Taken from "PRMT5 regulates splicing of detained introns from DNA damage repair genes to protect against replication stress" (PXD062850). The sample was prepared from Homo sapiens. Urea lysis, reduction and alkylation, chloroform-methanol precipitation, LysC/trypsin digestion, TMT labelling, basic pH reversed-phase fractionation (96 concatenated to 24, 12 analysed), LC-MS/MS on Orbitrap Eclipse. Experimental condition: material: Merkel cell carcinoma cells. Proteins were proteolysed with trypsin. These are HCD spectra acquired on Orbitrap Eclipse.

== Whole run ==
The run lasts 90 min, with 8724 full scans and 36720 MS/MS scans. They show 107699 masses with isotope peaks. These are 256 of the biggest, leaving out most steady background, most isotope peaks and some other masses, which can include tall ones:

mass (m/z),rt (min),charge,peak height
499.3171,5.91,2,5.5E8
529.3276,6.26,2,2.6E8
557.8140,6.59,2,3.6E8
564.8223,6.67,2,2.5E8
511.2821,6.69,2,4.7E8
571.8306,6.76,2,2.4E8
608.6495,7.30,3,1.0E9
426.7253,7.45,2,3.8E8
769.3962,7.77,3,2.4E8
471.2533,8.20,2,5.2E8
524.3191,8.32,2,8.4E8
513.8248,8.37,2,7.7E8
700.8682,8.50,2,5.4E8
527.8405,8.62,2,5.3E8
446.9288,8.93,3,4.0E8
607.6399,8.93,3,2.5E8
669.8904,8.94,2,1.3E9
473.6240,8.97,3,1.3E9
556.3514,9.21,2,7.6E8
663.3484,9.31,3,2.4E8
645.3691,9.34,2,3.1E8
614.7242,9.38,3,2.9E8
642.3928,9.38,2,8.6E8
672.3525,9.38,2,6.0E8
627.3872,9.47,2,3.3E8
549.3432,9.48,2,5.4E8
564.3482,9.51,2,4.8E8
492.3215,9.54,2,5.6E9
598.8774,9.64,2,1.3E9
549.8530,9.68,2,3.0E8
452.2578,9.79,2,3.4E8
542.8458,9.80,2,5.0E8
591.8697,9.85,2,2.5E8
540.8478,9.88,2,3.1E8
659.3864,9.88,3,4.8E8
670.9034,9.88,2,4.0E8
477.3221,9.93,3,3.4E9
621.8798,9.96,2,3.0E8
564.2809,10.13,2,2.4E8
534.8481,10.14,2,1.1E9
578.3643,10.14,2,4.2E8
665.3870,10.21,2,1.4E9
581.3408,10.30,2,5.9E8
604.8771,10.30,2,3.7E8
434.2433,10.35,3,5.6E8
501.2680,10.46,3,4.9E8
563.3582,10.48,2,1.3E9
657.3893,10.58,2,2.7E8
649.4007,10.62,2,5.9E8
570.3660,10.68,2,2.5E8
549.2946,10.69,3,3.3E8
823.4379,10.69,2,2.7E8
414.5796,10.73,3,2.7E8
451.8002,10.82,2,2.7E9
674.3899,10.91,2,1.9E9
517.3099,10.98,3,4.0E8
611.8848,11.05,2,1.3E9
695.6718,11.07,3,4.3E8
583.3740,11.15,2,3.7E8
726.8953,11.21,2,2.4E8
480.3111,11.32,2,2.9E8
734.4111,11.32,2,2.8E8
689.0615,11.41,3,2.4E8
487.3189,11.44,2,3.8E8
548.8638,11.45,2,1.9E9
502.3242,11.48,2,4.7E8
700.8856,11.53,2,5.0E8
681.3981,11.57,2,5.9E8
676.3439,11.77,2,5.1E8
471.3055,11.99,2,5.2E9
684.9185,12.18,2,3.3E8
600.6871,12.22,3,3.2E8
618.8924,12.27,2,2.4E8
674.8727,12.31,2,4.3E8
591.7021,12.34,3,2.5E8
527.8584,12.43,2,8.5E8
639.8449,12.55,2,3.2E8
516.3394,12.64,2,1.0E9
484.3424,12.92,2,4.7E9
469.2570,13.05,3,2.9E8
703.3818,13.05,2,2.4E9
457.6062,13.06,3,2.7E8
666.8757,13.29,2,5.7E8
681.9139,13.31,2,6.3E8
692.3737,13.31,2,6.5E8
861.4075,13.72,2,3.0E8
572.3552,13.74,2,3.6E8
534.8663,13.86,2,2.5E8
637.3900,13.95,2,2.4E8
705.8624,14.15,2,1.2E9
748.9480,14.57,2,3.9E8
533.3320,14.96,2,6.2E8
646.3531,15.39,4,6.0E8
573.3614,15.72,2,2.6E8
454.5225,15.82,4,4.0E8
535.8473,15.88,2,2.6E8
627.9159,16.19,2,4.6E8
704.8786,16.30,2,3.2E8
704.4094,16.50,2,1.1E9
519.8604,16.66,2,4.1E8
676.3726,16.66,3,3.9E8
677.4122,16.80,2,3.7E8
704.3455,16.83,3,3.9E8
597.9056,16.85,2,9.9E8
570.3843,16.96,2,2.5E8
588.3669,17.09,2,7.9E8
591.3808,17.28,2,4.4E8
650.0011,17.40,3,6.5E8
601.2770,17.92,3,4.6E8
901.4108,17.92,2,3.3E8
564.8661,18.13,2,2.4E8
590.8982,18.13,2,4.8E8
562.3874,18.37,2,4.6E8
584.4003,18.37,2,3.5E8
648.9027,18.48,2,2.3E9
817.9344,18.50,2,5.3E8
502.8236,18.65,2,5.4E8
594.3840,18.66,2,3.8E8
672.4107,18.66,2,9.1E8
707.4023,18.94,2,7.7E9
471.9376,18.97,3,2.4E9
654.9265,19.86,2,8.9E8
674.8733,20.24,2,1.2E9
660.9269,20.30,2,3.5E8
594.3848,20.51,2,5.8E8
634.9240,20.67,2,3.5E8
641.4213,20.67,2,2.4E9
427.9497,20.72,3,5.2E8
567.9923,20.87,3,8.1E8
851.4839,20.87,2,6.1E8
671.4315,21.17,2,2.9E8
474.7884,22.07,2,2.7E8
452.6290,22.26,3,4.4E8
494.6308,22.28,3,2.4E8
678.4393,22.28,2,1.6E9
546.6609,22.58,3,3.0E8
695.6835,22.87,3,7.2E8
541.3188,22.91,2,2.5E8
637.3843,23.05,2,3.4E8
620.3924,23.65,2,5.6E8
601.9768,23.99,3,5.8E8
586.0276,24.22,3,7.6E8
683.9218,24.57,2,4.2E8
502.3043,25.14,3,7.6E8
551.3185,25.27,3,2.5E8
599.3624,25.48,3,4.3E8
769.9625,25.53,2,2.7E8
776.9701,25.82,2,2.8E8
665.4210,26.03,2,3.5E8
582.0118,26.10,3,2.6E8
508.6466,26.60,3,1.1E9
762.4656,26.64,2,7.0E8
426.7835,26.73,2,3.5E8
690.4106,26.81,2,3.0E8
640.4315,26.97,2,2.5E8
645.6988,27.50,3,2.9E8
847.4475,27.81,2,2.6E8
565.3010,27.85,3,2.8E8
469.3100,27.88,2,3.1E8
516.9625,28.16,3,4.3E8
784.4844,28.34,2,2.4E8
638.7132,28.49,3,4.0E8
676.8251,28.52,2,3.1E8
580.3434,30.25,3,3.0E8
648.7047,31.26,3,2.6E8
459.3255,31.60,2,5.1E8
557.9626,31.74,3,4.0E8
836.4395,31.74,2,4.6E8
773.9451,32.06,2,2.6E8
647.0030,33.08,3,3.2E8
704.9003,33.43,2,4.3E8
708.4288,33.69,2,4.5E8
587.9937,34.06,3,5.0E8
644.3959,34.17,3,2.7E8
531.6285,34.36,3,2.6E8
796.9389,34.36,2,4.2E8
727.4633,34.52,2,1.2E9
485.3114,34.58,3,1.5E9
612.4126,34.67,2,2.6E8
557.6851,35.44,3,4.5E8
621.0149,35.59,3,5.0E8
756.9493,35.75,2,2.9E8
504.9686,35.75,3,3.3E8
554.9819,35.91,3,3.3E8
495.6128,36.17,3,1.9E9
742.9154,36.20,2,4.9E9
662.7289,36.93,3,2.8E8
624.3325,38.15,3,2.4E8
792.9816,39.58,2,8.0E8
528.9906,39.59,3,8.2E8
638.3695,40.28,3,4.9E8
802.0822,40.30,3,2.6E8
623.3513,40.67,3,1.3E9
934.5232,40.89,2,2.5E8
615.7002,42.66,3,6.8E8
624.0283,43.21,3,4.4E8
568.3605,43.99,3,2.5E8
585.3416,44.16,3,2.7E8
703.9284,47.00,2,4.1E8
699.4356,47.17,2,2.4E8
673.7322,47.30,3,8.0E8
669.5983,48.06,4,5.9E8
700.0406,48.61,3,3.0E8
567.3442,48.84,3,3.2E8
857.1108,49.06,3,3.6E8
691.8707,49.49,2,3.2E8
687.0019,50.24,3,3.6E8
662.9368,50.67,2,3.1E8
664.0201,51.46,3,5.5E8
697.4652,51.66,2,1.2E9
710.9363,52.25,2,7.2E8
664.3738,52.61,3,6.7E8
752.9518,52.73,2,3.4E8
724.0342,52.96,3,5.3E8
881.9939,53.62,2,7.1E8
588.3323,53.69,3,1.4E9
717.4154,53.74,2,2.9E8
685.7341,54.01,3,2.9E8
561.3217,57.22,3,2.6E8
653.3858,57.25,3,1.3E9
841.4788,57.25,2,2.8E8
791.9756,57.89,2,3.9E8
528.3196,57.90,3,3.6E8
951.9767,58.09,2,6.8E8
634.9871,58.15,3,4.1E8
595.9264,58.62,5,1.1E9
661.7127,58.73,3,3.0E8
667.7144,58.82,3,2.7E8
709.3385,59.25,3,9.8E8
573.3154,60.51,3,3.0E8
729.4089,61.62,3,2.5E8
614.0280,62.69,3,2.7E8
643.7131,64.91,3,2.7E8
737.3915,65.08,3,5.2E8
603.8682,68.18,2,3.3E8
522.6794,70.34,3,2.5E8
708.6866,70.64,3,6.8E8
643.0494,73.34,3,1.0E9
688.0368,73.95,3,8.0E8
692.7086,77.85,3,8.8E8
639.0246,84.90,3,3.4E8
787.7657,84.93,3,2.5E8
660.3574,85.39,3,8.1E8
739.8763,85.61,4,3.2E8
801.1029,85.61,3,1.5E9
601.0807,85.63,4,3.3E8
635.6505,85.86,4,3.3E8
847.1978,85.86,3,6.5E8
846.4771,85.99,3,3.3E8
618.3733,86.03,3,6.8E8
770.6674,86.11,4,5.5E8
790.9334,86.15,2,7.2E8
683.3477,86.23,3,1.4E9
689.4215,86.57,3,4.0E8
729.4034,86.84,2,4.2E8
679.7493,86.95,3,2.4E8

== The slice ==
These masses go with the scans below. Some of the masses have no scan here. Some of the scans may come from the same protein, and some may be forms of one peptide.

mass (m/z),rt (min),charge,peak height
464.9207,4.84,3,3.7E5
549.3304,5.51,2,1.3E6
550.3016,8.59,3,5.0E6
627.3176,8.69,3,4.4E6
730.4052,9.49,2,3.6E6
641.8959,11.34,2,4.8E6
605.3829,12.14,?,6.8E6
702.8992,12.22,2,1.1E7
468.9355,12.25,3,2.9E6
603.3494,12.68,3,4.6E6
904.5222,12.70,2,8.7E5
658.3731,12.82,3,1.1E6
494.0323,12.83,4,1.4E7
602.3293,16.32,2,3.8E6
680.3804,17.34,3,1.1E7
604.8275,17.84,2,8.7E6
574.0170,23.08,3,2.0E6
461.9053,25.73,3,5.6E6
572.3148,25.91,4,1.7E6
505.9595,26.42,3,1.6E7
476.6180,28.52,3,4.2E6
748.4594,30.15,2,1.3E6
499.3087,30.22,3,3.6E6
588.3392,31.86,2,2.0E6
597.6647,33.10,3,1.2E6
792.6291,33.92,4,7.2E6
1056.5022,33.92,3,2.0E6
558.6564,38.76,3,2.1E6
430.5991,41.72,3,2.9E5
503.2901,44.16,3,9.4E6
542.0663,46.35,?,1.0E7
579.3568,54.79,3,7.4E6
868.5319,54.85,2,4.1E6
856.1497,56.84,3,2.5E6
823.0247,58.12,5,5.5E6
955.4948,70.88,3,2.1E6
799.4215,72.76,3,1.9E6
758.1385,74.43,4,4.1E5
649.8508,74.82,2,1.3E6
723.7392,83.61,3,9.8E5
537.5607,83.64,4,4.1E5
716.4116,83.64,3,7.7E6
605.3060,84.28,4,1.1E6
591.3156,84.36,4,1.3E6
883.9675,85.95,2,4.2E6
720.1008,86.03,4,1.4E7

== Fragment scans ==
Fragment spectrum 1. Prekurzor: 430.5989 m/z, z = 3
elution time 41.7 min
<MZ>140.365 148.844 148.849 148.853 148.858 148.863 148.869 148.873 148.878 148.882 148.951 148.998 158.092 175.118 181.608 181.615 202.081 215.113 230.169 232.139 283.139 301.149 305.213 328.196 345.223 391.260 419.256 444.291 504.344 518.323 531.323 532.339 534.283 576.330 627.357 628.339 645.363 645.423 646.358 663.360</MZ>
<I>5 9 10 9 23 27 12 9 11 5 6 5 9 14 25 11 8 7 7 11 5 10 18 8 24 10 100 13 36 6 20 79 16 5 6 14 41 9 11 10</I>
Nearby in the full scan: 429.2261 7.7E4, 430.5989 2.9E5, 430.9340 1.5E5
First choice: [+304.2071]-NLLNSVIGR (confident)
From: ATP-dependent RNA helicase DHX30 (DHX30, Q7L2E3)
Peak identities: 175.118 = y1; 232.139 = y2; 345.223 = y3; 444.291 = y4; 531.323 = y5; 645.363 = y6; 419.256 = b1; 532.339 = b2; 645.423 = b3; 158.092 = y1-NH3; 215.113 = y2-NH3; 328.196 = y3-NH3; 627.357 = y6-H2O; 628.339 = y6-NH3; 391.260 = a1; 504.344 = a2; 202.081 = int. NS; 283.139 = int. NSV-H2O; 301.149 = int. NSV; 305.213 = intact tag

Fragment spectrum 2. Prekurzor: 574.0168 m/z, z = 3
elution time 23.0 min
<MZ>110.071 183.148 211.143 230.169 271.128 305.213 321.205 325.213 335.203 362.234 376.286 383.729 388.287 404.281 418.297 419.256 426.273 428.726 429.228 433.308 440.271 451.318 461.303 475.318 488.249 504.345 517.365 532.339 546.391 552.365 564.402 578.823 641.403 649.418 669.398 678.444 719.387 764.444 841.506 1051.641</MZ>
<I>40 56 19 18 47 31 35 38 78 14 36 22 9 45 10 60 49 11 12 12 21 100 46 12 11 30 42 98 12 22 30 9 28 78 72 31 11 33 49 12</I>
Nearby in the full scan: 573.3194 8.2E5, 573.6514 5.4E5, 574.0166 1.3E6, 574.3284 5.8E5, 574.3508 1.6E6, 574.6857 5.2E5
First choice: [+304.2071]-NIHPIYNIK[+304.2071] (confident)
From: KRR1 small subunit processome component homolog (KRR1, Q13601)
Peak identities: 451.318 = y1; 564.402 = y2; 678.444 = y3; 841.506 = y4; 1051.641 = y6; 419.256 = b1; 532.339 = b2; 669.398 = b3; 335.203 = b3++; 383.729 = b4++; 440.271 = b5++; 578.823 = b7++; 433.308 = y1-H2O; 546.391 = y2-H2O; 504.345 = a2; 641.403 = a3; 183.148 = int. PI-CO; 211.143 = int. PI; 488.249 = int. PIYN; 110.071 = imm(H); 305.213 = intact tag

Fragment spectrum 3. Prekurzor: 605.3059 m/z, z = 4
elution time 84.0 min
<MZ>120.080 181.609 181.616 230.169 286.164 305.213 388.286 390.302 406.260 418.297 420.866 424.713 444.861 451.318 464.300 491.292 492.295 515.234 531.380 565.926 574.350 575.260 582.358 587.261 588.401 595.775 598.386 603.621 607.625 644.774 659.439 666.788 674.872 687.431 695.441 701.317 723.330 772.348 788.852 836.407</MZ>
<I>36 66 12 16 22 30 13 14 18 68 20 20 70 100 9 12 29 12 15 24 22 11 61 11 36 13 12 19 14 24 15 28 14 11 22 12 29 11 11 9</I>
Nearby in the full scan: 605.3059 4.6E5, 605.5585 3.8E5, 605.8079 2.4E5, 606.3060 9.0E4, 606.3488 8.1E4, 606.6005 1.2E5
First choice: [+304.2071]-IIGATDSC[+57.0215]GDLMFLMK[+304.2071] with a calcium ion in place of two protons (+37.947 Da); the site is not settled (probable)
From: Chromobox protein homolog 5 (CBX5, P45973)
Peak identities: 451.318 = y1; 582.358 = y2; 695.441 = y3; 772.348 = y10++; 418.297 = b1; 531.380 = b2; 588.401 = b3; 659.439 = b4; 390.302 = a1; 120.080 = imm(F); 305.213 = intact tag

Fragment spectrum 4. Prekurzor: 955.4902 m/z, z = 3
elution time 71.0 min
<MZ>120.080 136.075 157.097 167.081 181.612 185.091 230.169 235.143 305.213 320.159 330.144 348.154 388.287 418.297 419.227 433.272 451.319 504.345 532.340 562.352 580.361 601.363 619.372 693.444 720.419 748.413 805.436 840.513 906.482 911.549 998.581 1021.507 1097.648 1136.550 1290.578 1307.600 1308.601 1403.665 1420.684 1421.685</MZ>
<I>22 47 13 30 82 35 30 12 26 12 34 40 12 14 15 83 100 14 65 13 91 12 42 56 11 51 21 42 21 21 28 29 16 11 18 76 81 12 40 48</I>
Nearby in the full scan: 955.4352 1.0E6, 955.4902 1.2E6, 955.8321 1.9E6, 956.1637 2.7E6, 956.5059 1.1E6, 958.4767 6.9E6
First choice: [+304.2071]-QVSEGTDNGDLPSYVSAFIEK[+304.2071] (probable)
From: RAD50-interacting protein 1 (RINT1, Q6NUQ1)
Peak identities: 451.319 = y1; 580.361 = y2; 693.444 = y3; 840.513 = y4; 911.549 = y5; 998.581 = y6; 1097.648 = y7; 433.272 = b1; 532.340 = b2; 619.372 = b3; 748.413 = b4; 805.436 = b5; 906.482 = b6; 1021.507 = b7; 1307.600 = b10; 1420.684 = b11; 562.352 = y2-H2O; 601.363 = b3-H2O; 1290.578 = b10-NH3; 1403.665 = b11-NH3; 504.345 = a2; 720.419 = a4; 157.097 = int. PS-CO; 167.081 = int. PS-H2O; 185.091 = int. PS; 330.144 = int. PSY-H2O; 348.154 = int. PSY; 419.227 = int. SAFI; 120.080 = imm(F); 136.075 = imm(Y); 305.213 = intact tag; 1308.601 = b10 isotope; 1421.685 = b11 isotope

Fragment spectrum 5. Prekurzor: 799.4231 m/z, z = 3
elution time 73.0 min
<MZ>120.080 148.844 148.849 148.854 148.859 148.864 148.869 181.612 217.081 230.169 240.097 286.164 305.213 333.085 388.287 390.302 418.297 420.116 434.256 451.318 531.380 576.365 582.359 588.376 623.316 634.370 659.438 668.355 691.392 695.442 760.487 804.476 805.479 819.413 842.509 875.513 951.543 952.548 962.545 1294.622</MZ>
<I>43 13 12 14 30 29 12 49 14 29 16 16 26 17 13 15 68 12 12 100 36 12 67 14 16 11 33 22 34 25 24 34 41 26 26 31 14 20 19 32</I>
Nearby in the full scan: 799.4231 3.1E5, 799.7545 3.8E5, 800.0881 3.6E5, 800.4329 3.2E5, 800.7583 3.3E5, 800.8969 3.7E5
Compared with scan 3, this peptide measures about 21.95 Da lighter. Shared peaks include that scan's b1, b2, b4, y1, y2 and y3.
First choice: [+304.2071]-IIGATDSC[+57.0215]GDLM[+15.9949]FLMK[+304.2071] (confident)
From: Chromobox protein homolog 5 (CBX5, P45973)
Peak identities: 451.318 = y1; 582.359 = y2; 695.442 = y3; 842.509 = y4; 418.297 = b1; 531.380 = b2; 659.438 = b4; 760.487 = b5; 875.513 = b6; 962.545 = b7; 1294.622 = b10; 390.302 = a1; 217.081 = int. TD; 333.085 = int. C[+57.0215]GD; 420.116 = int. DSC[+57.0215]G; 120.080 = imm(F); 305.213 = intact tag

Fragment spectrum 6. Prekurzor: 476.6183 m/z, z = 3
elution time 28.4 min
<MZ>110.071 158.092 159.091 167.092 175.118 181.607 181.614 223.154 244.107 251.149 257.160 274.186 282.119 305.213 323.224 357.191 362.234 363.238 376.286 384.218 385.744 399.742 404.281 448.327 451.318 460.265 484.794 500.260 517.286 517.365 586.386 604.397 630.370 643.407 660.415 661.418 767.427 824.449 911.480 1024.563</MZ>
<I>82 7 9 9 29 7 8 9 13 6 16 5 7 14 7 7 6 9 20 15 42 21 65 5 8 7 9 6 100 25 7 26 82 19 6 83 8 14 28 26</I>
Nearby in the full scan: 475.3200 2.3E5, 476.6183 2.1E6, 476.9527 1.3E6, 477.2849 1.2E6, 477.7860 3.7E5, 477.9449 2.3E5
First choice: [+304.2071]-VISGHLGWVR (confident)
From: Pleiotropic regulator 1 (PLRG1, O43660)
Peak identities: 175.118 = y1; 274.186 = y2; 460.265 = y3; 517.286 = y4; 630.370 = y5; 767.427 = y6; 384.218 = y6++; 824.449 = y7; 911.480 = y8; 1024.563 = y9; 404.281 = b1; 517.365 = b2; 604.397 = b3; 661.418 = b4; 399.742 = b5++; 484.794 = b7++; 158.092 = y1-NH3; 257.160 = y2-NH3; 500.260 = y4-NH3; 586.386 = b3-H2O; 643.407 = b4-H2O; 376.286 = a1; 223.154 = int. HL-CO; 244.107 = int. GW; 251.149 = int. HL; 282.119 = int. SGH; 357.191 = int. LGW; 110.071 = imm(H); 159.091 = imm(W); 305.213 = intact tag

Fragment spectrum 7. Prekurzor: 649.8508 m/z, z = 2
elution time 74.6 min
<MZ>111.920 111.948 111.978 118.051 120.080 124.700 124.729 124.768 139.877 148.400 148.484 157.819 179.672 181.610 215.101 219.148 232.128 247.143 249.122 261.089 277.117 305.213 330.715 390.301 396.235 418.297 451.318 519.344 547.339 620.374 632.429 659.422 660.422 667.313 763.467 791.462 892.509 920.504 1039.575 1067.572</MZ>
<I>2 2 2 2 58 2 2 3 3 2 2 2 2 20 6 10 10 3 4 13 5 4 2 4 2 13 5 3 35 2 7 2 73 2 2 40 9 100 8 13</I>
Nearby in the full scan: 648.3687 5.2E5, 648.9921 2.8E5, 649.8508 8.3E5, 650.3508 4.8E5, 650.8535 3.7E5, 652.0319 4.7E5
First choice: [+304.2071]-LEIMEFVN (confident)
From: Mitochondrial inner membrane m-AAA protease component AFG3L2 (AFG3L2, Q9Y4W6)
Peak identities: 232.128 = y2; 418.297 = b1; 547.339 = b2; 660.422 = b3; 791.462 = b4; 920.504 = b5; 1067.572 = b6; 215.101 = y2-NH3; 390.301 = a1; 519.344 = a2; 632.429 = a3; 763.467 = a4; 892.509 = a5; 1039.575 = a6; 219.148 = int. FV-CO; 247.143 = int. FV; 249.122 = int. EF-CO; 261.089 = int. ME; 277.117 = int. EF; 120.080 = imm(F); 305.213 = intact tag

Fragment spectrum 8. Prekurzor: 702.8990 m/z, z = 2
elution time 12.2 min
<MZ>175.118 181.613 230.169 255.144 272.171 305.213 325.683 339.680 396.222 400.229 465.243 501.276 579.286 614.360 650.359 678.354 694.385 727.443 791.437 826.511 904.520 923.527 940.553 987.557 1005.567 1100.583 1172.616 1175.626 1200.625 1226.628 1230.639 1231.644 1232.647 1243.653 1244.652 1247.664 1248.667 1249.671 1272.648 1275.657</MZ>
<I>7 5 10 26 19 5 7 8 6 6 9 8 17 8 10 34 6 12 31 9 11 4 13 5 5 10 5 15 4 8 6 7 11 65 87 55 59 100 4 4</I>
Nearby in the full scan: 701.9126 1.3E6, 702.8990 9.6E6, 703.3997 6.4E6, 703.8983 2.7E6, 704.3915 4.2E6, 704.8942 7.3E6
First choice: [+304.2071]-C[+57.0215]NVIITQPR (confident)
From: ATP-dependent RNA helicase DHX30 (DHX30, Q7L2E3)
Peak identities: 175.118 = y1; 272.171 = y2; 400.229 = y3; 501.276 = y4; 614.360 = y5; 727.443 = y6; 826.511 = y7; 940.553 = y8; 465.243 = b1; 579.286 = b2; 678.354 = b3; 791.437 = b4; 904.520 = b5; 1005.567 = b6; 255.144 = y2-NH3; 923.527 = y8-NH3; 987.557 = b6-H2O; 650.359 = a3; 694.385 = precursor-NH3++; 305.213 = intact tag

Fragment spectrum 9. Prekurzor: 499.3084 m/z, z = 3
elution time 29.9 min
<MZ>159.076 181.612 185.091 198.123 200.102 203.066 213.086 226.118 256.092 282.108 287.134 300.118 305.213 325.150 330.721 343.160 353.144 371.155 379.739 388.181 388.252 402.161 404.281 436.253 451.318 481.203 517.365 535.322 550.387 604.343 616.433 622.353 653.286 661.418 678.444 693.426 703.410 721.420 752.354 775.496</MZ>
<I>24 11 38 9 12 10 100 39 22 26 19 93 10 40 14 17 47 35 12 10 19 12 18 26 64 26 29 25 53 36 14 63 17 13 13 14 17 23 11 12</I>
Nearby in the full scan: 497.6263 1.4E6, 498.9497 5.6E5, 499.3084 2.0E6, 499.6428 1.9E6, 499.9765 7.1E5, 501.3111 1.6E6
First choice: [+304.2071]-MVSVPQVK[+304.2071] (confident)
From: Transmembrane 7 superfamily member 3 (TM7SF3, Q9NS93)
Peak identities: 451.318 = y1; 550.387 = y2; 678.444 = y3; 775.496 = y4; 388.252 = y4++; 436.253 = b1; 535.322 = b2; 622.353 = b3; 721.420 = b4; 661.418 = y3-NH3; 379.739 = y4-NH3++; 604.343 = b3-H2O; 703.410 = b4-H2O; 693.426 = a4; 305.213 = intact tag

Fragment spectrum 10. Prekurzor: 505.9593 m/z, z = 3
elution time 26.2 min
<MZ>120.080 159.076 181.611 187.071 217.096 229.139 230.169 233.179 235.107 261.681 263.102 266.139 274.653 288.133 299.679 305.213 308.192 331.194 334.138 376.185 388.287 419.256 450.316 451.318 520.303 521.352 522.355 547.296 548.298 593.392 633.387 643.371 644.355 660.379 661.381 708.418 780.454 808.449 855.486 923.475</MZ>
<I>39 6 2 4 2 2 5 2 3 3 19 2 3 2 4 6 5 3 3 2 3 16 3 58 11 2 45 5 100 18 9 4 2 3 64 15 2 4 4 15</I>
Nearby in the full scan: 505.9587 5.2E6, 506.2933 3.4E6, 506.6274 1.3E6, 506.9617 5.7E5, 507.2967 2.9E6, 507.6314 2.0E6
First choice: [+304.2071]-NELFDAAK[+304.2071] (confident)
From: ATP-dependent RNA helicase DHX30 (DHX30, Q7L2E3)
Peak identities: 451.318 = y1; 522.355 = y2; 261.681 = y2++; 593.392 = y3; 708.418 = y4; 855.486 = y5; 419.256 = b1; 548.298 = b2; 661.381 = b3; 808.449 = b4; 923.475 = b5; 643.371 = b3-H2O; 644.355 = b3-NH3; 520.303 = a2; 633.387 = a3; 780.454 = a4; 159.076 = int. DA-CO; 187.071 = int. DA; 235.107 = int. FD-CO; 263.102 = int. FD; 334.138 = int. FDA; 376.185 = int. LFD; 120.080 = imm(F); 305.213 = intact tag

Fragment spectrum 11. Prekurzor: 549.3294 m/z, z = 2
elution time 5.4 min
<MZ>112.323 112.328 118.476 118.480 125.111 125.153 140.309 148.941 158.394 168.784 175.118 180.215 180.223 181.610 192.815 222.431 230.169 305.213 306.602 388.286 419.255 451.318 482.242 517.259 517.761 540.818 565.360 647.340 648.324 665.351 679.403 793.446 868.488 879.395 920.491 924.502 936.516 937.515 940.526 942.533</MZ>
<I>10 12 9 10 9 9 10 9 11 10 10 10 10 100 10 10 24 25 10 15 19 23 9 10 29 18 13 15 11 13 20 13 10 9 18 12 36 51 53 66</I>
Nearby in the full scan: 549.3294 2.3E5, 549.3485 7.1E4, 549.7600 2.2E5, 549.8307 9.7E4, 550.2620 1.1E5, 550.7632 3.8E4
First choice: [+304.2071]-GGGGGGK[+304.2071] (unlikely)
From: Mitochondrial inner membrane m-AAA protease component AFG3L2 (AFG3L2, Q9Y4W6) (or a close relative), if the peptide is right
Peak identities: 451.318 = y1; 565.360 = y3; 679.403 = y5; 419.255 = b2; 647.340 = b6; 540.818 = precursor-NH3++; 305.213 = intact tag

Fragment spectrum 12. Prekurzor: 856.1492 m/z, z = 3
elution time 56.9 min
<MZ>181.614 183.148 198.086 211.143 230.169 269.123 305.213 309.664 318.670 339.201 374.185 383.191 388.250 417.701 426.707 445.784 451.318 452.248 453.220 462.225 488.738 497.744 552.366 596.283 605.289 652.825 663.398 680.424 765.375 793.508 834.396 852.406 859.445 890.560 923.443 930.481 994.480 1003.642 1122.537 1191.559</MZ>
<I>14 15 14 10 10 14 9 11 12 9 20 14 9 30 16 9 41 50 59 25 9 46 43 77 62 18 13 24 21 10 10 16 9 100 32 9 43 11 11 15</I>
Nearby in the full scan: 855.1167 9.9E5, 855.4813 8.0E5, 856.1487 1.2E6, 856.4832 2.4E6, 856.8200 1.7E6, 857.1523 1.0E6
First choice: [+304.2071]-M[+15.9949]PSESAAQSLAVALPLQTK[+304.2071] (confident)
From: Pleiotropic regulator 1 (PLRG1, O43660)
Peak identities: 451.318 = y1; 552.366 = y2; 680.424 = y3; 793.508 = y4; 890.560 = y5; 445.784 = y5++; 1003.642 = y6; 452.248 = b1; 765.375 = b4; 852.406 = b5; 923.443 = b6; 994.480 = b7; 1122.537 = b8; 663.398 = y3-NH3; 388.250 = y4-H2O++; 834.396 = b5-H2O; 859.445 = b6-CH4SO; 930.481 = b7-CH4SO; 1191.559 = b9-H2O; 183.148 = int. LP-CO; 211.143 = int. LP; 339.201 = int. PLQ; 305.213 = intact tag

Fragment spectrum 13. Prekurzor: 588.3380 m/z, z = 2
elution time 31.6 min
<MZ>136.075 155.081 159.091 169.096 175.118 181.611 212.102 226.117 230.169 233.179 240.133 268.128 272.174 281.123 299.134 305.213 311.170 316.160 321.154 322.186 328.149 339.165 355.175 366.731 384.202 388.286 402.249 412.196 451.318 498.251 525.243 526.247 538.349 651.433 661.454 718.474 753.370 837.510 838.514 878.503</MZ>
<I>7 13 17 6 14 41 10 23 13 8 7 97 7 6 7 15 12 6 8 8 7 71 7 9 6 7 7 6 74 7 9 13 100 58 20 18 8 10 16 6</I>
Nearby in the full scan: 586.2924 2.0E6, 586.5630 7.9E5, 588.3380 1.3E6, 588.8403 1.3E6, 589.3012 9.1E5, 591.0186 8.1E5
First choice: [+42.0106]-AGPAWISK[+304.2071] (probable)
From: Isocitrate dehydrogenase [NAD] subunit alpha, mitochondrial (IDH3A, P50213)
Peak identities: 451.318 = y1; 538.349 = y2; 651.433 = y3; 837.510 = y4; 268.128 = b3; 339.165 = b4; 525.243 = b5; 321.154 = b4-H2O; 240.133 = a3; 311.170 = a4; 155.081 = int. GP; 169.096 = int. PA; 226.117 = int. GPA; 355.175 = int. PAW; 412.196 = int. GPAW; 159.091 = imm(W); 305.213 = intact tag

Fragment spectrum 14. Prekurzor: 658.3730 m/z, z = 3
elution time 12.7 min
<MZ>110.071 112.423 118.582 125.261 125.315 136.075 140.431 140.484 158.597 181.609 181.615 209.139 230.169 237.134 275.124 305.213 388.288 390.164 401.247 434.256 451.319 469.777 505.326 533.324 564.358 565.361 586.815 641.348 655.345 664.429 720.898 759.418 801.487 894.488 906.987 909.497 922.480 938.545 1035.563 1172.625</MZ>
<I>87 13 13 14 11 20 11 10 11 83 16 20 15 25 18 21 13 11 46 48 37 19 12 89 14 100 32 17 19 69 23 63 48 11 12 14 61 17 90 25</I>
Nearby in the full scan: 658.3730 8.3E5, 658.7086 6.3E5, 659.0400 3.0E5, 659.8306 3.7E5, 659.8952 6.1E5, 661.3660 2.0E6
First choice: [+304.2071]-EVPEYLHHVNK[+304.2071] (confident)
From: Cullin-4B (CUL4B, Q13620)
Peak identities: 451.319 = y1; 565.361 = y2; 664.429 = y3; 801.487 = y4; 401.247 = y4++; 938.545 = y5; 469.777 = y5++; 720.898 = y9++; 434.256 = b1; 533.324 = b2; 759.418 = b4; 922.480 = b5; 1035.563 = b6; 1172.625 = b7; 586.815 = b7++; 655.345 = b8++; 505.326 = a2; 894.488 = a5; 209.139 = int. HV-CO; 237.134 = int. HV; 275.124 = int. HH; 390.164 = int. PEY; 110.071 = imm(H); 136.075 = imm(Y); 305.213 = intact tag

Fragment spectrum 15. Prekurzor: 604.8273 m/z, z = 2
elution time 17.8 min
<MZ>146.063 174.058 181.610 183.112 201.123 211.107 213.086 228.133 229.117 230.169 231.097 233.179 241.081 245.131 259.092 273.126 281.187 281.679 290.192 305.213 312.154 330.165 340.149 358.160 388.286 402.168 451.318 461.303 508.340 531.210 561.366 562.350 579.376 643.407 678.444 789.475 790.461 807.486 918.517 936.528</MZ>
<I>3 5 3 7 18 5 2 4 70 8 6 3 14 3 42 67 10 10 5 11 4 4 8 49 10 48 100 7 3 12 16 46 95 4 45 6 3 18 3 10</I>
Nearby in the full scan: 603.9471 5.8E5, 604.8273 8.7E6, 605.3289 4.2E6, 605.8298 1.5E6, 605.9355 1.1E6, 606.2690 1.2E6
First choice: [+42.0106]-MVEEVQK[+304.2071] (confident)
From: Pleiotropic regulator 1 (PLRG1, O43660)
Peak identities: 451.318 = y1; 579.376 = y2; 678.444 = y3; 807.486 = y4; 936.528 = y5; 174.058 = b1; 273.126 = b2; 402.168 = b3; 531.210 = b4; 561.366 = y2-H2O; 562.350 = y2-NH3; 789.475 = y4-H2O; 790.461 = y4-NH3; 918.517 = y5-H2O; 146.063 = a1; 245.131 = a2; 201.123 = int. VE-CO; 211.107 = int. VE-H2O; 228.133 = int. VQ; 229.117 = int. VE; 231.097 = int. EE-CO; 241.081 = int. EE-H2O; 259.092 = int. EE; 340.149 = int. VEE-H2O; 358.160 = int. VEE; 305.213 = intact tag

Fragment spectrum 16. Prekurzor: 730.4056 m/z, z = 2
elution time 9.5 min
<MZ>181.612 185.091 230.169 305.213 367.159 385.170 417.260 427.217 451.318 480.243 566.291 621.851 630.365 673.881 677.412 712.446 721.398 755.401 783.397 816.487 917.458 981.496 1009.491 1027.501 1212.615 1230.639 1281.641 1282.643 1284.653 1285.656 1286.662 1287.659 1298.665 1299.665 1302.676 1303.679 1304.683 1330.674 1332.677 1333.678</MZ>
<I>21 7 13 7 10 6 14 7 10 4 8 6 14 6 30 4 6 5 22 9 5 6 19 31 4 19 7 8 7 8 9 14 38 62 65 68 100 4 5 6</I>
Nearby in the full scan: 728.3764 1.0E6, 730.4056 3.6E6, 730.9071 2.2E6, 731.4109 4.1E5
First choice: [+42.0106]-ASPSLERPEK[+304.2071] (confident)
From: KRR1 small subunit processome component homolog (KRR1, Q13601)
Peak identities: 451.318 = y1; 677.412 = y3; 630.365 = y8++; 673.881 = y9++; 385.170 = b4; 783.397 = b7; 1009.491 = b9; 816.487 = y4-NH3; 621.851 = y8-NH3++; 367.159 = b4-H2O; 480.243 = b5-H2O; 755.401 = a7; 981.496 = a9; 721.398 = precursor-H2O++; 427.217 = int. PSLE; 305.213 = intact tag

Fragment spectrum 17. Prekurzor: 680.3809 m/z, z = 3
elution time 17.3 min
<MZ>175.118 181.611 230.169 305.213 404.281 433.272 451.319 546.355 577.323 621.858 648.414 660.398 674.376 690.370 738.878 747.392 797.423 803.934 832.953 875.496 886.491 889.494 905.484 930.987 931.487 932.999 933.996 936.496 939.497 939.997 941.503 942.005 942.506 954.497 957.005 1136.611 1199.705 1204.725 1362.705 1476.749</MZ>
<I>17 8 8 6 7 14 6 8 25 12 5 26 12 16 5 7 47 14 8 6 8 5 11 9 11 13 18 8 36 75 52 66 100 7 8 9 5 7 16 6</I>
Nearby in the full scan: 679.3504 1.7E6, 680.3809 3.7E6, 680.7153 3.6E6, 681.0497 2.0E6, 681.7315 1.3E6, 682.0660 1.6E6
First choice: [+304.2071]-QLNPESIRPGGPGGLSR (confident)
From: ATP-dependent RNA helicase DHX30 (DHX30, Q7L2E3)
Peak identities: 175.118 = y1; 797.423 = y9; 577.323 = y12++; 690.370 = y14++; 747.392 = y15++; 803.934 = y16++; 433.272 = b1; 546.355 = b2; 660.398 = b3; 886.491 = b5; 621.858 = b8++; 832.953 = b14++; 889.494 = b15++; 936.496 = y10-NH3; 1136.611 = y12-NH3; 1362.705 = y14-NH3; 1476.749 = y15-NH3; 738.878 = y15-NH3++; 674.376 = precursor-H2O+++; 305.213 = intact tag

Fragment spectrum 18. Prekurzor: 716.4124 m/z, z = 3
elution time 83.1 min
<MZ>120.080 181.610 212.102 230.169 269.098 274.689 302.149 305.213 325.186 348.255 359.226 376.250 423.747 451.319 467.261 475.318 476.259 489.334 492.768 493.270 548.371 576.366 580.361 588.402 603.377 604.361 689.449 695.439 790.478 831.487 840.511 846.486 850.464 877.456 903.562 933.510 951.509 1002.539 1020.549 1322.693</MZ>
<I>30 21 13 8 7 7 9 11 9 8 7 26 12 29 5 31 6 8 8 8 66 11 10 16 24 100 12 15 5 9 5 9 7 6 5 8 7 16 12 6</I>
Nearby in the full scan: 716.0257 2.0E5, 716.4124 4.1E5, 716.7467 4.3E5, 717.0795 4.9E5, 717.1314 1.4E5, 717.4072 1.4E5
First choice: [+304.2071]-GLLEESSFATLFPK[+304.2071] (confident)
From: KRR1 small subunit processome component homolog (KRR1, Q13601)
Peak identities: 451.319 = y1; 548.371 = y2; 274.689 = y2++; 695.439 = y3; 475.318 = b2; 588.402 = b3; 846.486 = b5; 933.510 = b6; 1020.549 = b7; 1002.539 = b7-H2O; 120.080 = imm(F); 305.213 = intact tag

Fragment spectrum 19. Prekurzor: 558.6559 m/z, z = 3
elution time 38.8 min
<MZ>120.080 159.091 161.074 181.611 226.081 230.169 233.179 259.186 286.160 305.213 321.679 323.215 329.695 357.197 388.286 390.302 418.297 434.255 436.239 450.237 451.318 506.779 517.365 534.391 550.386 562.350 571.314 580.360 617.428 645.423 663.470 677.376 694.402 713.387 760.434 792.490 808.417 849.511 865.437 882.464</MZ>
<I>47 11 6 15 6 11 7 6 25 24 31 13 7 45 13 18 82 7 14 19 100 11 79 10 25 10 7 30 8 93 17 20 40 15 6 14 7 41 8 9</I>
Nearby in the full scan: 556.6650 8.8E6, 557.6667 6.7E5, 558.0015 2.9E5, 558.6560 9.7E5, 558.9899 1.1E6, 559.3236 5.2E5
First choice: [+304.2071]-IVQFGMNEK[+304.2071] (confident)
From: Mitochondrial inner membrane m-AAA protease component AFG3L2 (AFG3L2, Q9Y4W6)
Peak identities: 451.318 = y1; 580.360 = y2; 694.402 = y3; 882.464 = y5; 418.297 = b1; 517.365 = b2; 645.423 = b3; 792.490 = b4; 849.511 = b5; 562.350 = y2-H2O; 677.376 = y3-NH3; 808.417 = y4-NH3; 865.437 = y5-NH3; 390.302 = a1; 617.428 = a3; 120.080 = imm(F); 305.213 = intact tag

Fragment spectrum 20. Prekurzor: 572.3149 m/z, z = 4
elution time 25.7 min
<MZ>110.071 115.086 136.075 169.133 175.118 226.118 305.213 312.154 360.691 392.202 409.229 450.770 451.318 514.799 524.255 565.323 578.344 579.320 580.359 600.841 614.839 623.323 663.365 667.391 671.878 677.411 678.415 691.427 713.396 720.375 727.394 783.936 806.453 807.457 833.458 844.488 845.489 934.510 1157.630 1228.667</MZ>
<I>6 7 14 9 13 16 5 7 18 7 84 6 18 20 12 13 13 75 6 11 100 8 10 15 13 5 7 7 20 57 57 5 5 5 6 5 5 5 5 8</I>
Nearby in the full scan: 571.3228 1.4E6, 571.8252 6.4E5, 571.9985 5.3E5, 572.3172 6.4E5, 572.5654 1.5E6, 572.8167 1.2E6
First choice: [+304.2071]-RGPVWQEAPQLPVDPHR (confident)
From: ATP-dependent RNA helicase DHX30 (DHX30, Q7L2E3)
Peak identities: 175.118 = y1; 409.229 = y3; 524.255 = y4; 623.323 = y5; 720.375 = y6; 360.691 = y6++; 833.458 = y7; 450.770 = b5++; 514.799 = b6++; 1157.630 = b7; 579.320 = b7++; 1228.667 = b8; 614.839 = b8++; 663.365 = b9++; 727.394 = b10++; 783.936 = b11++; 392.202 = y3-NH3; 226.118 = int. PQ; 312.154 = int. PVD; 110.071 = imm(H); 305.213 = intact tag

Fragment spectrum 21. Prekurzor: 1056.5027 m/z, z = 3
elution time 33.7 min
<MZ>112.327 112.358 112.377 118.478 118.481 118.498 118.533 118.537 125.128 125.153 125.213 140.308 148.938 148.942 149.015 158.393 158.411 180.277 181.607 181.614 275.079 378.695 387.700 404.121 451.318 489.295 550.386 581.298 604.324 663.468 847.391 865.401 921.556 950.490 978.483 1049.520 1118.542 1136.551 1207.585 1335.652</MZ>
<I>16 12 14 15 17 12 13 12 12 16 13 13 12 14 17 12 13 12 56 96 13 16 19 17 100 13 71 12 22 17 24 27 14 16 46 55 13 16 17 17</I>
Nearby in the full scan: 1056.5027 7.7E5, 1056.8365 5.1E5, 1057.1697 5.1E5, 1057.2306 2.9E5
First choice: [+304.2071]-PSDC[+57.0215]TLASAQC[+57.0215]NEYSEEEELVK[+304.2071] (confident)
From: ATP-dependent RNA helicase DHX30 (DHX30, Q7L2E3)
Peak identities: 451.318 = y1; 550.386 = y2; 663.468 = y3; 921.556 = y5; 489.295 = b2; 604.324 = b3; 865.401 = b5; 978.483 = b6; 1049.520 = b7; 1136.551 = b8; 1207.585 = b9; 1335.652 = b10; 847.391 = b5-H2O; 1118.542 = b8-H2O; 950.490 = a6; 275.079 = int. C[+57.0215]N; 404.121 = int. C[+57.0215]NE

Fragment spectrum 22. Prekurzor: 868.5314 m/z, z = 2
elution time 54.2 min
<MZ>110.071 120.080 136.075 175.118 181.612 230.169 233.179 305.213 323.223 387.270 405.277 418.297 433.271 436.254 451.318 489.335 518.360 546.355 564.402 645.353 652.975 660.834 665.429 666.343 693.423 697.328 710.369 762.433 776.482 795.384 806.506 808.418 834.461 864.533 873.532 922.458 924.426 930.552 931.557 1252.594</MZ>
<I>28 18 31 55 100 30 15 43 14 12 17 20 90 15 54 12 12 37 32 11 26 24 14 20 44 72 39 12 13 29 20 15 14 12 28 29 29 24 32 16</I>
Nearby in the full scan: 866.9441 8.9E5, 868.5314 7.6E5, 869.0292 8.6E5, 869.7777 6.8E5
First choice: [+304.2071]-QIFIGPPDIK[+304.2071] (confident)
From: Mitochondrial inner membrane m-AAA protease component AFG3L2 (AFG3L2, Q9Y4W6)
Peak identities: 451.318 = y1; 564.402 = y2; 776.482 = y4; 873.532 = y5; 930.552 = y6; 433.271 = b1; 546.355 = b2; 693.423 = b3; 806.506 = b4; 405.277 = a1; 518.360 = a2; 665.429 = a3; 120.080 = imm(F); 305.213 = intact tag

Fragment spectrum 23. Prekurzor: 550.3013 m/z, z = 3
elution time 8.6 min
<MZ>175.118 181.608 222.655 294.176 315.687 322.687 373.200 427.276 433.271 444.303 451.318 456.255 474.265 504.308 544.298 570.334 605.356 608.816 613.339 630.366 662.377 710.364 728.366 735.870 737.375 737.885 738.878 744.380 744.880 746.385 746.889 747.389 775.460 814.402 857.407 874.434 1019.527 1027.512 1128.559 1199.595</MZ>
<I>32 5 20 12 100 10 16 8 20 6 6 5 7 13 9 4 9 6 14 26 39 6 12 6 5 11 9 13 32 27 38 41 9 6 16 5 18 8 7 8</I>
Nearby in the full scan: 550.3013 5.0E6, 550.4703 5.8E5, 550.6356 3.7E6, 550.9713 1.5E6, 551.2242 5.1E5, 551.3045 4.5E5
First choice: [+304.2071]-QATGIEDGELRR (confident)
From: Cullin-4B (CUL4B, Q13620)
Peak identities: 175.118 = y1; 444.303 = y3; 222.655 = y3++; 630.366 = y5; 315.687 = y5++; 373.200 = y6++; 874.434 = y7; 608.816 = y11++; 433.271 = b1; 504.308 = b2; 605.356 = b3; 662.377 = b4; 775.460 = b5; 1019.527 = b7; 737.885 = b11++; 427.276 = y3-NH3; 613.339 = y5-NH3; 728.366 = y6-NH3; 857.407 = y7-NH3; 1027.512 = y9-NH3; 1128.559 = y10-NH3; 1199.595 = y11-NH3; 544.298 = precursor-H2O+++; 456.255 = int. GELR

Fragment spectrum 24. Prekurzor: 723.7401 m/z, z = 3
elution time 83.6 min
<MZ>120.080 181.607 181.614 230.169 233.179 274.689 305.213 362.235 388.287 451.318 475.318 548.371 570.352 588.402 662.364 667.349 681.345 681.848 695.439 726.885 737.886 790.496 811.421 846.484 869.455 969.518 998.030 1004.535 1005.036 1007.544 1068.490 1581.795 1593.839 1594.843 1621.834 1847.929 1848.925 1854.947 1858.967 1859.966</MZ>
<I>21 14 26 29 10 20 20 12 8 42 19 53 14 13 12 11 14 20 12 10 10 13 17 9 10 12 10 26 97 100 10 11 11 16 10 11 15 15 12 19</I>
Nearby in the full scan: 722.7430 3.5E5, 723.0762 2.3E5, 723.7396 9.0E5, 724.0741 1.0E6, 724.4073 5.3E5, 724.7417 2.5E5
First choice: no peptide assigned

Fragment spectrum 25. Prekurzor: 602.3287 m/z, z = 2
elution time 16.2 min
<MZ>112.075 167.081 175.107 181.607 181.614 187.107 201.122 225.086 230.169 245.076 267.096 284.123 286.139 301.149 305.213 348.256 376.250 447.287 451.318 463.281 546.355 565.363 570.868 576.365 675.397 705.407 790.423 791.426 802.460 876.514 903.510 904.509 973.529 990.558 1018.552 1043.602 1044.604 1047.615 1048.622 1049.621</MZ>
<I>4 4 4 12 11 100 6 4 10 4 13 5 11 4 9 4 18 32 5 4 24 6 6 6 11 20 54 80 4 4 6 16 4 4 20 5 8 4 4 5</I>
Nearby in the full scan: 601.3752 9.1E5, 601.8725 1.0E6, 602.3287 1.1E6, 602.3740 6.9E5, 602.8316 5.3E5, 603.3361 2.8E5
First choice: [+304.2071]-AAVEDINPA (confident)
From: Golgi integral membrane protein 4 (GOLIM4, O00461)
Peak identities: 187.107 = y2; 301.149 = y3; 376.250 = b1; 447.287 = b2; 546.355 = b3; 675.397 = b4; 790.423 = b5; 903.510 = b6; 284.123 = y3-NH3; 348.256 = a1; 245.076 = int. ED; 305.213 = intact tag

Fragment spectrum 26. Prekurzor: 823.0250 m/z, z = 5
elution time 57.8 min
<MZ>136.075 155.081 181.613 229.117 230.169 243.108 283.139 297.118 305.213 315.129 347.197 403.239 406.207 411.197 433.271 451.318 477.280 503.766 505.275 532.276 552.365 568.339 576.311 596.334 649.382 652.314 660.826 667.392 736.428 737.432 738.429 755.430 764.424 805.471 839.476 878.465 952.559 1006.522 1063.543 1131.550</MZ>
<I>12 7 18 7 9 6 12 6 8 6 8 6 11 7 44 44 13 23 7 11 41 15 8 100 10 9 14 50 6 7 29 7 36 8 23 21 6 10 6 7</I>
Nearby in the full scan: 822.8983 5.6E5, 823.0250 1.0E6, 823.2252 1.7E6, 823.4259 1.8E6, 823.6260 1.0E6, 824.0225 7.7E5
First choice: [+304.2071]-QYPANQGQEVEYFVAGTHPYPPGPGVALTADTK[+304.2071] (probable)
From: Pleiotropic regulator 1 (PLRG1, O43660)
Peak identities: 451.318 = y1; 552.365 = y2; 667.392 = y3; 738.429 = y4; 839.476 = y5; 952.559 = y6; 433.271 = b1; 596.334 = b2; 764.424 = b4; 878.465 = b5; 1006.522 = b6; 1063.543 = b7; 649.382 = y3-H2O; 755.430 = y13-H2O++; 568.339 = a2; 736.428 = a4; 155.081 = int. PG; 229.117 = int. EV; 243.108 = int. NQ; 283.139 = int. PAN; 297.118 = int. GQE-H2O; 315.129 = int. GQE; 406.207 = int. PPGPG; 411.197 = int. PANQ; 505.275 = int. PPGPGV; 136.075 = imm(Y); 305.213 = intact tag

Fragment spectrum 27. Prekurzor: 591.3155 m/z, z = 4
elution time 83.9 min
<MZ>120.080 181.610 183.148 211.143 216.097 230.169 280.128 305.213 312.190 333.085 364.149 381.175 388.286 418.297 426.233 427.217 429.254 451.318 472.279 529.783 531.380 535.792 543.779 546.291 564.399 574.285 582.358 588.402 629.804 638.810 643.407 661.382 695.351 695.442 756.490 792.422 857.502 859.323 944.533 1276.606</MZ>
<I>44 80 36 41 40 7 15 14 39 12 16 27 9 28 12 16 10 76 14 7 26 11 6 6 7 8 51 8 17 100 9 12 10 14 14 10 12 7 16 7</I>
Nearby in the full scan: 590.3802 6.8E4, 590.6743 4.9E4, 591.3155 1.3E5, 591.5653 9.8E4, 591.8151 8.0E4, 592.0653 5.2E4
Relative to scan 5, this peptide measures about 34.01 Da lighter. Shared peaks include that scan's b1, b2, y1, y2 and y3.
First choice: [+304.2071]-IIGAT[-18.0106]DSC[+57.0215]GDLMFLMK[+304.2071] (possible); or [+304.2071]-IIGATD[-18.0106]SC[+57.0215]GDLMFLMK[+304.2071] (unlikely)
The fragments leave the site open.
From: Chromobox protein homolog 5 (CBX5, P45973)
Peak identities under the best match: 451.318 = y1; 582.358 = y2; 695.442 = y3; 418.297 = b1; 531.380 = b2; 588.402 = b3; 857.502 = b6; 944.533 = b7; 1276.606 = b10; 333.085 = int. C[+57.0215]GD; 120.080 = imm(F); 305.213 = intact tag

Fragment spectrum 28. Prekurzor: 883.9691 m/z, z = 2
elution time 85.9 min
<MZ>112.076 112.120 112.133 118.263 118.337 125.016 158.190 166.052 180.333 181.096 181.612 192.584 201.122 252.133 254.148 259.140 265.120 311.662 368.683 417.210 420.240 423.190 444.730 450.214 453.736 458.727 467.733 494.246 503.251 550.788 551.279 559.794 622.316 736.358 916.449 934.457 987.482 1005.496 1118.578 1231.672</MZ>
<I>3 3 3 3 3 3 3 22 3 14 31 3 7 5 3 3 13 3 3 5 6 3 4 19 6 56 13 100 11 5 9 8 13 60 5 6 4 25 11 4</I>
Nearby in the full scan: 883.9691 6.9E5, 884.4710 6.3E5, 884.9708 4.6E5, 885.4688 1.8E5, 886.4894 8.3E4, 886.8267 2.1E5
First choice: [+304.2071]-DMANPTALLLSAVM[+15.9949] (confident)
From: Isocitrate dehydrogenase [NAD] subunit alpha, mitochondrial (IDH3A, P50213)
Peak identities: 166.052 = y1; 265.120 = y2; 423.190 = y4; 420.240 = b1; 551.279 = b2; 622.316 = b3; 736.358 = b4; 934.457 = b6; 1005.496 = b7; 1118.578 = b8; 1231.672 = b9; 201.122 = y2-CH4SO; 916.449 = b6-H2O; 987.482 = b7-H2O

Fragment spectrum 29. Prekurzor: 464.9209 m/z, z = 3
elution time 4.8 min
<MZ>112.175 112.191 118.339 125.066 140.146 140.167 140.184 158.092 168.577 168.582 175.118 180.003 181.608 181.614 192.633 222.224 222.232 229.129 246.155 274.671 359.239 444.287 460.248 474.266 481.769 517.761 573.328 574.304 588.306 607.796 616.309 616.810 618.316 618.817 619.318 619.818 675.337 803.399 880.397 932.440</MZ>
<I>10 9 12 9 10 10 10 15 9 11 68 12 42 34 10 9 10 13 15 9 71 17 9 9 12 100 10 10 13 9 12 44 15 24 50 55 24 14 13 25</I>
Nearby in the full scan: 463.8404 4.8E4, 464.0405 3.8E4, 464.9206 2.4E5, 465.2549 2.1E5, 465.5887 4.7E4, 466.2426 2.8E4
First choice: [+304.2071]-REQSNDIAR (confident)
From: Chromobox protein homolog 5 (CBX5, P45973)
Peak identities: 175.118 = y1; 246.155 = y2; 359.239 = y3; 474.266 = y4; 588.306 = y5; 675.337 = y6; 803.399 = y7; 932.440 = y8; 460.248 = b5++; 517.761 = b6++; 574.304 = b7++; 158.092 = y1-NH3; 229.129 = y2-NH3; 573.328 = b2-NH3

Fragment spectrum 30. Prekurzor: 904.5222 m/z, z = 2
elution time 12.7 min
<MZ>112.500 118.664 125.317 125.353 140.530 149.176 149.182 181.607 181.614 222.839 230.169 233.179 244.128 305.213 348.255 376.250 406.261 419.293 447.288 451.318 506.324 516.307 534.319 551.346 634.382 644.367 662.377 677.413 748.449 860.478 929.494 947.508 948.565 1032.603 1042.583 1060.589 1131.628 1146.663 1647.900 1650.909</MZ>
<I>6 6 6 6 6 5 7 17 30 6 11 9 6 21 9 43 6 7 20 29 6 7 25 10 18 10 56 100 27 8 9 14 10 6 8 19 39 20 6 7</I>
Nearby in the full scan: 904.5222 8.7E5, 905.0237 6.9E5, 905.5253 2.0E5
First choice: [+304.2071]-AASQPTSLAPEK[+304.2071] (confident)
From: Membrane-bound acylglycerophosphatidylinositol O-acyltransferase MBOAT7 (MBOAT7, Q96N66)
Peak identities: 451.318 = y1; 677.413 = y3; 748.449 = y4; 948.565 = y6; 1146.663 = y8; 376.250 = b1; 447.288 = b2; 534.319 = b3; 662.377 = b4; 860.478 = b6; 947.508 = b7; 1060.589 = b8; 1131.628 = b9; 516.307 = b3-H2O; 644.367 = b4-H2O; 929.494 = b7-H2O; 1042.583 = b8-H2O; 348.255 = a1; 419.293 = a2; 506.324 = a3; 634.382 = a4; 1032.603 = a8; 305.213 = intact tag

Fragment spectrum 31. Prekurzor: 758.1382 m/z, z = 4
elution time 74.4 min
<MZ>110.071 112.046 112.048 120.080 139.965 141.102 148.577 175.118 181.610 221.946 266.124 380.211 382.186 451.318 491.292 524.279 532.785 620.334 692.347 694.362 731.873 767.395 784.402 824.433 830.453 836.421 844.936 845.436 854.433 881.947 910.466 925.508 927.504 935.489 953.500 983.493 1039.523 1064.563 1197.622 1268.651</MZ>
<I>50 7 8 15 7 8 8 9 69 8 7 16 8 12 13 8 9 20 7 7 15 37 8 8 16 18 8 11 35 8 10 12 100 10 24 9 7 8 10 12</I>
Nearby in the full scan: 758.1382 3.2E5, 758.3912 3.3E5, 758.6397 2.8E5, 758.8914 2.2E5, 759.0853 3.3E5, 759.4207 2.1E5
First choice: [+304.2071]-WEFSVPFHQALN[+0.9840]GFHPAPLC[+57.0215]TIR (probable)
From: Damage-control phosphatase ARMT1 (ARMT1, Q9H993)
Peak identities: 175.118 = y1; 380.211 = y6++; 830.453 = y7; 927.504 = y8; 1064.563 = y9; 532.785 = y9++; 1268.651 = y11; 692.347 = y12++; 784.402 = y14++; 491.292 = b1; 620.334 = b2; 767.395 = b3; 854.433 = b4; 953.500 = b5; 1197.622 = b7; 731.873 = b9++; 983.493 = b14++; 836.421 = b4-H2O; 935.489 = b5-H2O; 925.508 = a5; 266.124 = int. HQ; 382.186 = int. PFH; 694.362 = int. PFHQAL; 110.071 = imm(H); 120.080 = imm(F)

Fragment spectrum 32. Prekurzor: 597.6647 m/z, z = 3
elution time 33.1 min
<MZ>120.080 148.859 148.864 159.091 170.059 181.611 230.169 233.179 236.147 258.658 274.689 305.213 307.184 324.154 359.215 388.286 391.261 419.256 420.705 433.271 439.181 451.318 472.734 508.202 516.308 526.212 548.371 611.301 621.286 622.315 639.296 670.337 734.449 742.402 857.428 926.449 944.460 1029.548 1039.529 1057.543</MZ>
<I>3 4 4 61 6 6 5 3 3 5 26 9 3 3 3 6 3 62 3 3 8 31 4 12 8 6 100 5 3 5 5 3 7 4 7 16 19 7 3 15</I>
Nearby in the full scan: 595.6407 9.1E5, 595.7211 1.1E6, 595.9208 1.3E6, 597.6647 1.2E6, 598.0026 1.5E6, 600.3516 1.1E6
First choice: [+304.2071]-NPPEDSLWPK[+304.2071] (probable)
From: Exostosin-2 (EXT2, Q93063)
Peak identities: 451.318 = y1; 548.371 = y2; 274.689 = y2++; 734.449 = y3; 419.256 = b1; 516.308 = b2; 742.402 = b4; 857.428 = b5; 944.460 = b6; 1057.543 = b7; 359.215 = y3-NH3++; 926.449 = b6-H2O; 1039.529 = b7-H2O; 391.261 = a1; 1029.548 = a7; 324.154 = int. PPE; 439.181 = int. PPED; 526.212 = int. PPEDS; 639.296 = int. PPEDSL; 159.091 = imm(W); 305.213 = intact tag

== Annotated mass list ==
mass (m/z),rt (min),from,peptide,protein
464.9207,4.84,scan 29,[+304.2071]-REQSNDIAR,CBX5
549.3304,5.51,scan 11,[+304.2071]-GGGGGGK[+304.2071] (only a guess),"AFG3L2 (or a close relative), if the peptide is right"
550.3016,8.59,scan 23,[+304.2071]-QATGIEDGELRR,CUL4B
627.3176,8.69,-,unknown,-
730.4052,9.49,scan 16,[+42.0106]-ASPSLERPEK[+304.2071],KRR1
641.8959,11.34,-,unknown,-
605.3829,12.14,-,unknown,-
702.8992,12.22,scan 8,[+304.2071]-C[+57.0215]NVIITQPR,DHX30
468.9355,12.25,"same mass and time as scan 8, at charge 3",[+304.2071]-C[+57.0215]NVIITQPR,DHX30
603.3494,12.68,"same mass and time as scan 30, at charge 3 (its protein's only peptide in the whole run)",[+304.2071]-AASQPTSLAPEK[+304.2071],MBOAT7 (rests on one peptide)
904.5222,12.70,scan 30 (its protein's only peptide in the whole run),[+304.2071]-AASQPTSLAPEK[+304.2071],MBOAT7 (rests on one peptide)
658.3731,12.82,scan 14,[+304.2071]-EVPEYLHHVNK[+304.2071],CUL4B
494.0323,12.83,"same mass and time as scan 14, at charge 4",[+304.2071]-EVPEYLHHVNK[+304.2071],CUL4B
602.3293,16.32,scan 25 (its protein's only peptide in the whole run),[+304.2071]-AAVEDINPA,GOLIM4 (rests on one peptide)
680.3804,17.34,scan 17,[+304.2071]-QLNPESIRPGGPGGLSR,DHX30
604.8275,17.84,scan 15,[+42.0106]-MVEEVQK[+304.2071],PLRG1
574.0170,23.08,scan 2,[+304.2071]-NIHPIYNIK[+304.2071],KRR1
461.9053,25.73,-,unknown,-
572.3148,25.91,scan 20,[+304.2071]-RGPVWQEAPQLPVDPHR,DHX30
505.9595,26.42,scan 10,[+304.2071]-NELFDAAK[+304.2071],DHX30
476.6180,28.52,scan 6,[+304.2071]-VISGHLGWVR,PLRG1
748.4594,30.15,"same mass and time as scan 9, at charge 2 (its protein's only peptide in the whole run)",[+304.2071]-MVSVPQVK[+304.2071],TM7SF3 (rests on one peptide)
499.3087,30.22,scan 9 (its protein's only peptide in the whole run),[+304.2071]-MVSVPQVK[+304.2071],TM7SF3 (rests on one peptide)
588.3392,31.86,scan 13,[+42.0106]-AGPAWISK[+304.2071],IDH3A
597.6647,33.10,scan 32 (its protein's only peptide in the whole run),[+304.2071]-NPPEDSLWPK[+304.2071],EXT2 (rests on one peptide)
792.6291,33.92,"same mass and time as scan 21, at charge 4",[+304.2071]-PSDC[+57.0215]TLASAQC[+57.0215]NEYSEEEELVK[+304.2071],DHX30
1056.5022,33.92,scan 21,[+304.2071]-PSDC[+57.0215]TLASAQC[+57.0215]NEYSEEEELVK[+304.2071],DHX30
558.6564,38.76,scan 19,[+304.2071]-IVQFGMNEK[+304.2071],AFG3L2
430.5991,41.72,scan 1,[+304.2071]-NLLNSVIGR,DHX30
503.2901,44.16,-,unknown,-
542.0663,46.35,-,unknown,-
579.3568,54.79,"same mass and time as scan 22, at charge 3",[+304.2071]-QIFIGPPDIK[+304.2071],AFG3L2
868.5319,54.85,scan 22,[+304.2071]-QIFIGPPDIK[+304.2071],AFG3L2
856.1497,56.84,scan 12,[+304.2071]-M[+15.9949]PSESAAQSLAVALPLQTK[+304.2071],PLRG1
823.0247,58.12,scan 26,[+304.2071]-QYPANQGQEVEYFVAGTHPYPPGPGVALTADTK[+304.2071],PLRG1
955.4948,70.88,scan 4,[+304.2071]-QVSEGTDNGDLPSYVSAFIEK[+304.2071],RINT1
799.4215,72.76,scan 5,[+304.2071]-IIGATDSC[+57.0215]GDLM[+15.9949]FLMK[+304.2071],CBX5
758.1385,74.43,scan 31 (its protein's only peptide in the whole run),[+304.2071]-WEFSVPFHQALN[+0.9840]GFHPAPLC[+57.0215]TIR,ARMT1 (rests on one peptide)
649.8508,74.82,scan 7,[+304.2071]-LEIMEFVN,AFG3L2
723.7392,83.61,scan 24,unknown,-
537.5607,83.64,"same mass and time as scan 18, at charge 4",[+304.2071]-GLLEESSFATLFPK[+304.2071],KRR1
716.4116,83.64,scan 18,[+304.2071]-GLLEESSFATLFPK[+304.2071],KRR1
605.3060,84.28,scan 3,"[+304.2071]-IIGATDSC[+57.0215]GDLMFLMK[+304.2071] plus a calcium ion in place of two protons (+37.947 Da), site not determined",CBX5
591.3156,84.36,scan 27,[+304.2071]-IIGAT[-18.0106]DSC[+57.0215]GDLMFLMK[+304.2071] (site uncertain),CBX5
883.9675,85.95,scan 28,[+304.2071]-DMANPTALLLSAVM[+15.9949],IDH3A
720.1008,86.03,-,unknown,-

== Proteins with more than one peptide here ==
- Scans 1, 8, 10, 17, 20 and 21: 6 peptides of ATP-dependent RNA helicase DHX30 (DHX30, Q7L2E3). These scans cover residues 55-63, 131-138, 167-183, 424-440, 484-492 and 995-1016 of its 1194 residues.
- Scans 2, 16 and 18: 3 peptides of KRR1 small subunit processome component homolog (KRR1, Q13601). These scans cover residues 2-11, 53-66 and 212-220 of its 381 residues.
- Scans 3, 5, 27 and 29: 2 peptides of Chromobox protein homolog 5 (CBX5, P45973). These scans cover residues 107-115 and 126-141 of its 191 residues.
- Scans 6, 12, 15 and 26: 4 peptides of Pleiotropic regulator 1 (PLRG1, O43660). These scans cover residues 1-7, 81-113, 117-135 and 199-208 of its 514 residues.
- Scans 7, 19 and 22: 3 peptides of Mitochondrial inner membrane m-AAA protease component AFG3L2 (AFG3L2, Q9Y4W6). These scans cover residues 318-325, 472-481 and 661-669 of its 797 residues. Scan 11 may belong here too.
- Scans 13 and 28: 2 peptides of Isocitrate dehydrogenase [NAD] subunit alpha, mitochondrial (IDH3A, P50213). These scans cover residues 2-9 and 300-313 of its 366 residues.
- Scans 14 and 23: 2 peptides of Cullin-4B (CUL4B, Q13620). These scans cover residues 409-419 and 769-780 of its 913 residues.